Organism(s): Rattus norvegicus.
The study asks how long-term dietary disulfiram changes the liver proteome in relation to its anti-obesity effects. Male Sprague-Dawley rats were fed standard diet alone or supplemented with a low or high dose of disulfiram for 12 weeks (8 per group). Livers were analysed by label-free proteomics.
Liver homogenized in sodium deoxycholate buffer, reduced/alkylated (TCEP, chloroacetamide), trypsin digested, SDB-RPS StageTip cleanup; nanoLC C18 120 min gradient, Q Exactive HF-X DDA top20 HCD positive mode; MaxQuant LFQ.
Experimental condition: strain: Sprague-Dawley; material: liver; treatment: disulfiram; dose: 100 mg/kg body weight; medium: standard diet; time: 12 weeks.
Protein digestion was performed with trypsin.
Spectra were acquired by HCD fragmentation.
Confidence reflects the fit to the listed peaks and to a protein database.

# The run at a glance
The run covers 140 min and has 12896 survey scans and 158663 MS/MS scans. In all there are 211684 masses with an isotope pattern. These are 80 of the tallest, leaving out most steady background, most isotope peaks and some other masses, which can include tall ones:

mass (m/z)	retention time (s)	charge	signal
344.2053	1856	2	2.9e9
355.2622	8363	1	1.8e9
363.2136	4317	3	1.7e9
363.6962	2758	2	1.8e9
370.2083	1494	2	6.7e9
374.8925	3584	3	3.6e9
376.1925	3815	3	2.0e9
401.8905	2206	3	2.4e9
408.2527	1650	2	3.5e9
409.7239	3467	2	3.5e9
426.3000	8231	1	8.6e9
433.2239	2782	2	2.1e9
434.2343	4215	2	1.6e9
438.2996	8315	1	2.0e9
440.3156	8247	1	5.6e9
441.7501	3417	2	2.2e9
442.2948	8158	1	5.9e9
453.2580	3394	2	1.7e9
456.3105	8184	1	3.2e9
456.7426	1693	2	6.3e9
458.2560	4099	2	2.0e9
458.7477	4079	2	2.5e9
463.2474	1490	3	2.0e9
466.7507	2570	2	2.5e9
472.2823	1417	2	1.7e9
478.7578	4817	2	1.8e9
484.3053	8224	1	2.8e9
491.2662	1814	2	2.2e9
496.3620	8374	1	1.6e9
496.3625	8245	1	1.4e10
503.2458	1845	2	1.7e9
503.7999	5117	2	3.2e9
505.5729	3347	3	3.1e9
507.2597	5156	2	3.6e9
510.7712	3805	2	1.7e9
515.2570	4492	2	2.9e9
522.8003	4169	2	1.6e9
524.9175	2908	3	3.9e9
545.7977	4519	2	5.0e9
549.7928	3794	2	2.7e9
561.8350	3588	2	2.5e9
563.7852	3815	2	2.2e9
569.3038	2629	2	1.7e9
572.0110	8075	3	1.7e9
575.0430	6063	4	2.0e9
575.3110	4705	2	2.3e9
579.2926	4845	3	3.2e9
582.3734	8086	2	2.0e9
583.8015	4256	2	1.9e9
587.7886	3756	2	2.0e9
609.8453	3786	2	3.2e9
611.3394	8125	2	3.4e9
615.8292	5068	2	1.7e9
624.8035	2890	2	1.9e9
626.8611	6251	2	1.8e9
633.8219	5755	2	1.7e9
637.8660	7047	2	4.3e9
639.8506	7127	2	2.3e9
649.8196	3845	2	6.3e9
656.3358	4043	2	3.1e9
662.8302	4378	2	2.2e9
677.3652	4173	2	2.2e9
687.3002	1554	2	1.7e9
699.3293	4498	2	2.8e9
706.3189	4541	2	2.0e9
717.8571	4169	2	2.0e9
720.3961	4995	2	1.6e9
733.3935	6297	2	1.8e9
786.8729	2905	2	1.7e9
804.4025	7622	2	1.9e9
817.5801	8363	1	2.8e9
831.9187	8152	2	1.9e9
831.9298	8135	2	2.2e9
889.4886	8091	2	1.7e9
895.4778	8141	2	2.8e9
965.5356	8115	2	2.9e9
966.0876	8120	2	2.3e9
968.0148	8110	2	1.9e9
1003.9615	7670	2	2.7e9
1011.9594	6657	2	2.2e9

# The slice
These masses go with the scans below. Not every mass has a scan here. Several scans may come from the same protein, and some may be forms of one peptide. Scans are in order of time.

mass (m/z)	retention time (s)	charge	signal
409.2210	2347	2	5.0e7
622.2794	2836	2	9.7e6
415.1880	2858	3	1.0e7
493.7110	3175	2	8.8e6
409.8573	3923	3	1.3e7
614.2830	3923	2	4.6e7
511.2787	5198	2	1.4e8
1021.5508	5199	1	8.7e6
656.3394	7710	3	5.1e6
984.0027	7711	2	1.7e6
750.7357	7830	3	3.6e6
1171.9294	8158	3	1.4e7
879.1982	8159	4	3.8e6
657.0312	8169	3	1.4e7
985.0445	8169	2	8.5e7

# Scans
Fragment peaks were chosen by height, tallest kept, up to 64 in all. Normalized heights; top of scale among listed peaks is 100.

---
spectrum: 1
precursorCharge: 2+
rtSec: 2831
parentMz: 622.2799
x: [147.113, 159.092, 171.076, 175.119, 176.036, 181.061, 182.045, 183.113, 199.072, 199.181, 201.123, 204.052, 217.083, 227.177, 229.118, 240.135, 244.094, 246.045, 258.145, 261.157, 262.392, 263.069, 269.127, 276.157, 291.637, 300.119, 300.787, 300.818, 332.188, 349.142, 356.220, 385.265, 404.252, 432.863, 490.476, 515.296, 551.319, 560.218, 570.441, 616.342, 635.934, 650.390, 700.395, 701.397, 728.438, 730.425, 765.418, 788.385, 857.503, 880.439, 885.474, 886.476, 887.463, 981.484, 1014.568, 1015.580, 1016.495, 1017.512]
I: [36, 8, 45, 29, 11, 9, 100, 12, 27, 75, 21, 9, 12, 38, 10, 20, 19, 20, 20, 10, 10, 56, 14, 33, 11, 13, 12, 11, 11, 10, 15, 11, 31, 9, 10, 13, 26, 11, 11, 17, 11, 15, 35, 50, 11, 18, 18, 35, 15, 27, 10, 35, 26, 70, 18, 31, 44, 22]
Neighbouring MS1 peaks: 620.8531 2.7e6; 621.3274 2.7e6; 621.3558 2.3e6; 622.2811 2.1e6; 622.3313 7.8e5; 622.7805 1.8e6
Fragment matches: y1 at 147.113; y2 at 276.157; y3 at 404.252; y4 at 551.319; y5 at 650.390; y6 at 765.418; y7 at 880.439; y8 at 981.484; b2 at 263.069; y2-H2O at 258.145; b2-CH4SO at 199.072; b3-CH4SO at 300.119
Proposed peptide: DM[Oxidation]TDDVFKEK (confidence 99%)
Protein: Formimidoyltransferase-cyclodeaminase (Ftcd, O88618)

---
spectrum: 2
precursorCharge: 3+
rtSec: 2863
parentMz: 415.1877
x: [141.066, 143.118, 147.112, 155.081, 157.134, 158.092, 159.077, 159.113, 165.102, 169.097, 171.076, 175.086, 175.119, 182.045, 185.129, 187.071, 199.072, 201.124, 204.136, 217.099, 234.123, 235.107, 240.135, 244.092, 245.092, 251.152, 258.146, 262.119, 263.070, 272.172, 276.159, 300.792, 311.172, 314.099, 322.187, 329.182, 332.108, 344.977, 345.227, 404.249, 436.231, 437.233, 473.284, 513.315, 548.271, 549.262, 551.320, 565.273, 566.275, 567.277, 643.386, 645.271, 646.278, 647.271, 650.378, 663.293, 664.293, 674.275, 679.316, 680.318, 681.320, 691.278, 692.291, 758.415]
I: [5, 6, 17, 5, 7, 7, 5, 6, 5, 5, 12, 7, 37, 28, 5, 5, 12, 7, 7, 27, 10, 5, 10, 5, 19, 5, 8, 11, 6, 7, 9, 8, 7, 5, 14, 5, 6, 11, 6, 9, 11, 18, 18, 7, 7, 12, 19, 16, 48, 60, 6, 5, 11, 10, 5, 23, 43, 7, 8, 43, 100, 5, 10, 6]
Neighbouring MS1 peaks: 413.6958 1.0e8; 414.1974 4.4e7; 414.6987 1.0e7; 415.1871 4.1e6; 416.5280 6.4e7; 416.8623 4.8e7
The same neutral mass as scan 1, at another charge. Shared peaks include that scan's b2, y1, y2, y3, y4 and y5.
Fragment matches: y1 at 147.112; y2 at 276.159; y3 at 404.249; y4 at 551.320; y5 at 650.378; b2 at 263.070; y2-H2O at 258.146; b2-CH4SO at 199.072
Proposed peptide: DM[Oxidation]TDDVFKEK (confidence 90%)
Protein: Formimidoyltransferase-cyclodeaminase (Ftcd, O88618)

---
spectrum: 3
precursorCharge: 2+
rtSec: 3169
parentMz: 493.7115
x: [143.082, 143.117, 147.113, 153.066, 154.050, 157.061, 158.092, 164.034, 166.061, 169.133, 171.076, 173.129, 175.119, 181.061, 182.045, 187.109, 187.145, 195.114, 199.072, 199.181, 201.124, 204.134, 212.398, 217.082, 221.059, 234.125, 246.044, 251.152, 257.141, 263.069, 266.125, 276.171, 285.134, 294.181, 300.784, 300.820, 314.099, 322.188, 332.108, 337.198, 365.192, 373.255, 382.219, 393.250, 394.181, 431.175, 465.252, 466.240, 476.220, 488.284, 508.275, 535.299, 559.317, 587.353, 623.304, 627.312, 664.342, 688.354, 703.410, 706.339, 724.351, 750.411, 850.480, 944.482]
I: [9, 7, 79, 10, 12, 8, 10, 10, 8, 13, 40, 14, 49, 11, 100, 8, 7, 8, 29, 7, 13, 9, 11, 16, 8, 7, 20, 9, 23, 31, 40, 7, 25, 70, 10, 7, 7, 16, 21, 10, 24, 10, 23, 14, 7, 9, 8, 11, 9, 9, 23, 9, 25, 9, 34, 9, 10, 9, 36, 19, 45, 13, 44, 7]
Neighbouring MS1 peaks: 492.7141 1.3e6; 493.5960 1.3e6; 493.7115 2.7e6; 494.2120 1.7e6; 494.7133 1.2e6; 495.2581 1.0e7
Relative to scan 2, this peptide measures about 257.13 Da lighter. Shared peaks include that scan's b2 and y1. Moved by the same mass: that scan's y4 to 294.181 (y2 here), y5 to 393.250 (y3 here).
Fragment matches: y1 at 147.113; y2 at 294.181; y3 at 393.250; y4 at 508.275; y5 at 623.304; y6 at 724.351; b2 at 263.069; y2-H2O at 276.171; y6-H2O at 706.339; b2-CH4SO at 199.072; internal TDD-H2O at 314.099; internal TDD at 332.108; internal TDDV at 431.175
Proposed peptide: DM[Oxidation]TDDVFK (confidence 99%)
Protein: Formimidoyltransferase-cyclodeaminase (Ftcd, O88618)
Probable co-eluting peptide: KPPPDGHYVDVVR, 3+, precursor 493.60. Ions: y1 at 175.119; y3 at 373.255; y4 at 488.284; y5 at 587.353; y6 at 750.411

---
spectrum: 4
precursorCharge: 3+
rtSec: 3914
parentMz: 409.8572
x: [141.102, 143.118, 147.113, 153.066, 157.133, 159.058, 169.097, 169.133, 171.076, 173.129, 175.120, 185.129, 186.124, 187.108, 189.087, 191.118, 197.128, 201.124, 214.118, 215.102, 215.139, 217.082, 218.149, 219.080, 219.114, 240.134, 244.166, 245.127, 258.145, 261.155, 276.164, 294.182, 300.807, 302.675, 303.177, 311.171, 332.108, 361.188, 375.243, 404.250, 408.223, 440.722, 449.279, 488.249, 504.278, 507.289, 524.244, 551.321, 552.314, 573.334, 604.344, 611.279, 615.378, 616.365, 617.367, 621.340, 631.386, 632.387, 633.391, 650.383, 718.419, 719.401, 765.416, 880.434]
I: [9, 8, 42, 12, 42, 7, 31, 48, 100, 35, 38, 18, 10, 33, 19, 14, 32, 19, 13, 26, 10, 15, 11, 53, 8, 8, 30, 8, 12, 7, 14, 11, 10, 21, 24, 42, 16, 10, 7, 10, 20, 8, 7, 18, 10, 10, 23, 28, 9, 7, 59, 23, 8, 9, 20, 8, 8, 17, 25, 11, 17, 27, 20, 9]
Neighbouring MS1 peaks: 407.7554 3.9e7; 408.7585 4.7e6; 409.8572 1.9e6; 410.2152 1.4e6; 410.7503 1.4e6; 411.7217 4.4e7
Compared with scan 2, the neutral mass is about 15.99 Da lighter. Recurring here: that scan's y1, y3, y4 and y5.
Fragment matches: y1 at 147.113; y3 at 404.250; y4 at 551.321; y4++ at 276.164; y5 at 650.383; y6 at 765.416; y7 at 880.434; y7++ at 440.722; y2-H2O at 258.145; y5-H2O at 632.387; a2 at 219.080
Proposed peptide: DMTDDVFKEK (confidence 99%)
Protein: Formimidoyltransferase-cyclodeaminase (Ftcd, O88618)

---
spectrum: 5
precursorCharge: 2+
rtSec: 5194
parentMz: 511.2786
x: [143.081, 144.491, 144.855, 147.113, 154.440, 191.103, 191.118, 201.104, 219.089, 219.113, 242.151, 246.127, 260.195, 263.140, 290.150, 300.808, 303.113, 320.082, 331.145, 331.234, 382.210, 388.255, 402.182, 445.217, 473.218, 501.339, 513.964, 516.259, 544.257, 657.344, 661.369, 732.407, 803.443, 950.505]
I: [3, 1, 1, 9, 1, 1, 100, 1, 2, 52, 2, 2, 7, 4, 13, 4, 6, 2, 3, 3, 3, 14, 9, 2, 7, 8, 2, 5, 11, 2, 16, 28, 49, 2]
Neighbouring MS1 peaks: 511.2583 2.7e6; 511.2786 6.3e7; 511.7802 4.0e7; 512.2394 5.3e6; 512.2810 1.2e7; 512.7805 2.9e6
Fragment matches: y1 at 147.113; y2 at 260.195; y3 at 331.234; y4 at 388.255; y5 at 501.339; y6 at 661.369; y7 at 732.407; y8 at 803.443; y9 at 950.505; b2 at 219.113; b3 at 290.150; b2-H2O at 201.104; a2 at 191.118; internal AA at 143.081; internal LGA at 242.151; internal AAC[Carbamidomethyl] at 303.113; internal C[Carbamidomethyl]LG at 331.145; internal AC[Carbamidomethyl]LG at 402.182
Proposed peptide: AFAAC[Carbamidomethyl]LGAIK (confidence 99%)
Protein: Formimidoyltransferase-cyclodeaminase (Ftcd, O88618)

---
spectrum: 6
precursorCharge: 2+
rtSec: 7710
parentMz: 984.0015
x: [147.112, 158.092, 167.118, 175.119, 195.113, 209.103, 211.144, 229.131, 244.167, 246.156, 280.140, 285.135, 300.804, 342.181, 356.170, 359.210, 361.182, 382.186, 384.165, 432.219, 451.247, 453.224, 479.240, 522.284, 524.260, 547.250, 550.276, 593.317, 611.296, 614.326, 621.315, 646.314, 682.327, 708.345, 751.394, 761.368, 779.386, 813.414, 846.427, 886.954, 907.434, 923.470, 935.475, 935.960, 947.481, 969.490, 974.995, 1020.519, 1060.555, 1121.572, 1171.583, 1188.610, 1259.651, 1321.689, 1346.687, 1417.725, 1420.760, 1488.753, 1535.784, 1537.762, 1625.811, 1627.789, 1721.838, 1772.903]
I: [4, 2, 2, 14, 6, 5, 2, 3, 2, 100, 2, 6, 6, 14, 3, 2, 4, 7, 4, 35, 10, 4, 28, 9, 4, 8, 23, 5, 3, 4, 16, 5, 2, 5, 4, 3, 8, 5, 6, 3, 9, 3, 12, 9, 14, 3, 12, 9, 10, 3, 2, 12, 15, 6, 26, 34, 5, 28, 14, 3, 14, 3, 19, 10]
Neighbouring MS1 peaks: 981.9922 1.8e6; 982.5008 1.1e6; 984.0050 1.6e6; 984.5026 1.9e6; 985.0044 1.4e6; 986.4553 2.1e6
Fragment matches: y1 at 175.119; y2 at 246.156; y3 at 361.182; y4 at 432.219; y5 at 547.250; y6 at 646.314; y8 at 846.427; y9 at 947.481; y10 at 1060.555; y11 at 1188.610; y12 at 1259.651; y13 at 1346.687; y14 at 1417.725; y15 at 1488.753; y16 at 1625.811; y16++ at 813.414; y17 at 1772.903; y17++ at 886.954; y18++ at 935.475; b2 at 195.113; b3 at 342.181; b4 at 479.240; b5 at 550.276; b6 at 621.315; b7 at 708.345; b8 at 779.386; b9 at 907.434; b10 at 1020.519; b11 at 1121.572; b13 at 1321.689; b14 at 1420.760; b15 at 1535.784; b17 at 1721.838; y1-NH3 at 158.092; y2-NH3 at 229.131; y11-NH3 at 1171.583; b8-H2O at 761.368; a2 at 167.118; a4 at 451.247; a5 at 522.284; a6 at 593.317; precursor-H2O++ at 974.995; internal HA at 209.103; internal HAA at 280.140; internal FH at 285.135; internal FHA at 356.170; internal PFH at 382.186; internal PFHA at 453.224; internal PFHAA at 524.260; internal PFHAAS at 611.296
Proposed peptide: PPFHAASAQLTSLVDADAR (confidence 99%)
Protein: Formimidoyltransferase-cyclodeaminase (Ftcd, O88618)

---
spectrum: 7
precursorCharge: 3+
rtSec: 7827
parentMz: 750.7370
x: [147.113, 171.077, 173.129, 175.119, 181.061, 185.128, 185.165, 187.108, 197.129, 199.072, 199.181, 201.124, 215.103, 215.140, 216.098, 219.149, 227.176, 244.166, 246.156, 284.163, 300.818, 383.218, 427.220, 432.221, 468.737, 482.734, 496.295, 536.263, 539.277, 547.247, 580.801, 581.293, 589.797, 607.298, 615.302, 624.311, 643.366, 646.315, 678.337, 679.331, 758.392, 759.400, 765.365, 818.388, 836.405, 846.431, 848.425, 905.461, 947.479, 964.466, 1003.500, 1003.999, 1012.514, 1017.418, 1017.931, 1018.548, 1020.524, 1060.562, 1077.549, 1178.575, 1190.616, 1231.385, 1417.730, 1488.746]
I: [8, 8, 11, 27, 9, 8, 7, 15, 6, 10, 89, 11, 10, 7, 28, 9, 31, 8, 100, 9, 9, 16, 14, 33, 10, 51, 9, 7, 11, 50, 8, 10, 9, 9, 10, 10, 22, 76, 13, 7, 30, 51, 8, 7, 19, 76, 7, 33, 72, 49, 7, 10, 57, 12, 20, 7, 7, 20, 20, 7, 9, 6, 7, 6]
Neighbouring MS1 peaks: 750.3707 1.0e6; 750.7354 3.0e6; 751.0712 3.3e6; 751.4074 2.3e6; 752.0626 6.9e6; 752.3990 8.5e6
Compared with scan 6, this peptide measures about 283.20 Da heavier. The peaks in common include that scan's y2, y4, y5, y6, y8, y9, y10 and y14.
Fragment matches: y1 at 175.119; y2 at 246.156; y4 at 432.221; y5 at 547.247; y6 at 646.315; y7 at 759.400; y8 at 846.431; y9 at 947.479; y10 at 1060.562; y14 at 1417.730; y19++ at 1012.514; b2 at 227.176; y19-H2O++ at 1003.500; y19-NH3++ at 1003.999; a2 at 199.181; internal SL-CO at 173.129; internal VD-CO at 187.108; internal LT-H2O at 197.129; internal SL at 201.124; internal VD at 215.103; internal LT at 215.140; internal PPFH[Carbamidomethyl] at 536.263; internal PPFH[Carbamidomethyl]A at 607.298; internal PPFH[Carbamidomethyl]AA at 678.337
Proposed peptide: LIPPFH[Carbamidomethyl]AASAQLTSLVDADAR (confidence 70%)
Protein: Formimidoyltransferase-cyclodeaminase (Ftcd, O88618), if the peptide is right

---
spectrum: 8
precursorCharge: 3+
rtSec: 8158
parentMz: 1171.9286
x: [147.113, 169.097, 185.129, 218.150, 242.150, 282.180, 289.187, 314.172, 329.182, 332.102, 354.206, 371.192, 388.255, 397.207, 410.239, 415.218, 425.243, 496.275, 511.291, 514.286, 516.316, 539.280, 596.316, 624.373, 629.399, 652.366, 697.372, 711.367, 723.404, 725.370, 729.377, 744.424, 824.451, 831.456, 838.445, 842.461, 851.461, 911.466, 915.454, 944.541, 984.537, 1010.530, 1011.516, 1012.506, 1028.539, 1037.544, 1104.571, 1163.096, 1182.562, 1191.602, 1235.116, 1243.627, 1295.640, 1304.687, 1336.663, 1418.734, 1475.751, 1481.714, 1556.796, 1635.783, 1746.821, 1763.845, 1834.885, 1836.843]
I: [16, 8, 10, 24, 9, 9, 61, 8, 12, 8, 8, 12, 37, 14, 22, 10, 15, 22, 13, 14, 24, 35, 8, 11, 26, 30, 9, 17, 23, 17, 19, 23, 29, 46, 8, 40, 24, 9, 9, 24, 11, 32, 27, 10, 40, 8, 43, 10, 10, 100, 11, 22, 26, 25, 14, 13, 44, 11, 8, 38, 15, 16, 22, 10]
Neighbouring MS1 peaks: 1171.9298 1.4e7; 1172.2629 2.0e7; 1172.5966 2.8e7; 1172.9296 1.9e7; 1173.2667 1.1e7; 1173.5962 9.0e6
Fragment matches: y1 at 147.113; y2 at 218.150; y3 at 289.187; y4 at 388.255; y5 at 516.316; y6 at 629.399; y7 at 744.424; y8 at 831.456; y9 at 944.541; y10 at 1104.571; y11 at 1191.602; y12 at 1304.687; y13 at 1418.734; y14 at 1475.751; y15 at 1635.783; y16 at 1763.845; y17 at 1834.885; y23++ at 1243.627; y24++ at 1336.663; b2 at 185.129; b3 at 314.172; b4 at 415.218; b5 at 514.286; b7 at 729.377; b8 at 842.461; b9 at 1028.539; y16-NH3 at 1746.821; y23-NH3++ at 1235.116; b4-H2O at 397.207; b5-H2O at 496.275; b7-H2O at 711.367; b8-H2O at 824.451; b9-H2O at 1010.530; b9-NH3 at 1011.516; internal PA at 169.097; internal QL at 242.150; internal PAL at 282.180; internal SQL at 329.182; internal C[Carbamidomethyl]GN at 332.102; internal LQE at 371.192; internal PALQ at 410.239; internal PALQE at 539.280; internal PALQEL at 652.366
Proposed peptide: LAETVSQLWPALQELAQC[Carbamidomethyl]GNLSC[Carbamidomethyl]LSDLQVAAK (confidence 99%)
Protein: Formimidoyltransferase-cyclodeaminase (Ftcd, O88618)

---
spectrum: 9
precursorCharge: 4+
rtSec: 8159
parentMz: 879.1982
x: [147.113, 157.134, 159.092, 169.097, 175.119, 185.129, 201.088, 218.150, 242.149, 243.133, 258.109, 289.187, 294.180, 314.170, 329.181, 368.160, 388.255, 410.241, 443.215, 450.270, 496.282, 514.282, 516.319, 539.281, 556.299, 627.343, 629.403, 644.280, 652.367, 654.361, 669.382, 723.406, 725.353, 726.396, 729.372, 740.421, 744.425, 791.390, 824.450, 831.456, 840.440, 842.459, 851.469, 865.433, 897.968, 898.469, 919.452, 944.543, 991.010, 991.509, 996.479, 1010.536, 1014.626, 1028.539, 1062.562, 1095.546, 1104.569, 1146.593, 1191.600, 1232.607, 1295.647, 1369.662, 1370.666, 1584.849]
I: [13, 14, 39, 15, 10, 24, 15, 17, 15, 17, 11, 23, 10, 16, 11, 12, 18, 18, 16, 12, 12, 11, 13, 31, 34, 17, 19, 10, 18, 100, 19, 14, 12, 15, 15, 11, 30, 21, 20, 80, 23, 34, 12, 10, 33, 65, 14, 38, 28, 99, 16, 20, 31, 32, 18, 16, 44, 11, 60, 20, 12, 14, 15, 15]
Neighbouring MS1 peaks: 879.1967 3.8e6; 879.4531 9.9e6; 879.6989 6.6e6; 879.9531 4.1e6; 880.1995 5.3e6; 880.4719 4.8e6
The same neutral mass as scan 8, in a different charge state and at about the same time. Recurring here: that scan's y4, y5, y6, y7, y8, y9, y10 and y11.
Fragment matches: y1 at 147.113; y2 at 218.150; y3 at 289.187; y4 at 388.255; y5 at 516.319; y6 at 629.403; y7 at 744.425; y8 at 831.456; y9 at 944.543; y10 at 1104.569; y11 at 1191.600; b2 at 185.129; b3 at 314.170; b5 at 514.282; b7 at 729.372; b8 at 842.459; b9 at 1028.539; b8-H2O at 824.450; b9-H2O at 1010.536; a2 at 157.134; internal VAA at 242.149; internal SQL at 329.181; internal PALQ at 410.241; internal PALQE at 539.281; internal PALQEL at 652.367; imm(W) at 159.092
Proposed peptide: LAETVSQLWPALQELAQC[Carbamidomethyl]GNLSC[Carbamidomethyl]LSDLQVAAK (confidence 99%)
Protein: Formimidoyltransferase-cyclodeaminase (Ftcd, O88618)

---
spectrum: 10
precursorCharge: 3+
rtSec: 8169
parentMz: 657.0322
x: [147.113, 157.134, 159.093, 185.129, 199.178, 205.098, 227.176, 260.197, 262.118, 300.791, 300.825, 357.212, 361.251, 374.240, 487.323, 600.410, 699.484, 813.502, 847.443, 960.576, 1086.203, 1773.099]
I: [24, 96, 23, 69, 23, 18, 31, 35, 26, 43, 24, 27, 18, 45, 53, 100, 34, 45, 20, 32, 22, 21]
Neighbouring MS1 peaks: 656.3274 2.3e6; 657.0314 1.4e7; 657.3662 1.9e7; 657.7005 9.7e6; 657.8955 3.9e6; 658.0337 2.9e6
Fragment matches: y1 at 147.113; y2 at 260.197; y3 at 374.240; y4 at 487.323; y5 at 600.410; y6 at 699.484; y8 at 960.576; b2 at 185.129; y3-NH3 at 357.212; a2 at 157.134; internal FG at 205.098; internal LI at 227.176; internal FN at 262.118
Proposed peptide: ALETGVFGAYFNVLINLK (confidence 90%)
Protein: Formimidoyltransferase-cyclodeaminase (Ftcd, O88618)

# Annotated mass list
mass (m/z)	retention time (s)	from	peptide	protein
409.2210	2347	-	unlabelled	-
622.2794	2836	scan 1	DM[Oxidation]TDDVFKEK	Ftcd
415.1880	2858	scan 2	DM[Oxidation]TDDVFKEK	Ftcd
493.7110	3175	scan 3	DM[Oxidation]TDDVFK	Ftcd
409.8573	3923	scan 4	DMTDDVFKEK	Ftcd
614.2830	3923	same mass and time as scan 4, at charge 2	DMTDDVFKEK	Ftcd
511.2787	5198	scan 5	AFAAC[Carbamidomethyl]LGAIK	Ftcd
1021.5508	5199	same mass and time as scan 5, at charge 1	AFAAC[Carbamidomethyl]LGAIK	Ftcd
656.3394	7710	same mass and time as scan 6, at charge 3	PPFHAASAQLTSLVDADAR	Ftcd
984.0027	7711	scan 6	PPFHAASAQLTSLVDADAR	Ftcd
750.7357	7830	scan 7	LIPPFH[Carbamidomethyl]AASAQLTSLVDADAR (uncertain)	Ftcd, if the peptide is right
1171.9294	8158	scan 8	LAETVSQLWPALQELAQC[Carbamidomethyl]GNLSC[Carbamidomethyl]LSDLQVAAK	Ftcd
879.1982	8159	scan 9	LAETVSQLWPALQELAQC[Carbamidomethyl]GNLSC[Carbamidomethyl]LSDLQVAAK	Ftcd
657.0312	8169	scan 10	ALETGVFGAYFNVLINLK	Ftcd
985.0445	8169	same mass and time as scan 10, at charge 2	ALETGVFGAYFNVLINLK	Ftcd

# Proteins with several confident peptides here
- Scans 1, 2, 3, 4, 5, 6, 8, 9 and 10: 6 peptides of Formimidoyltransferase-cyclodeaminase (Ftcd, O88618). These scans cover residues 396-424 and 454-513 of its 541 residues. Scan 7 may belong here too.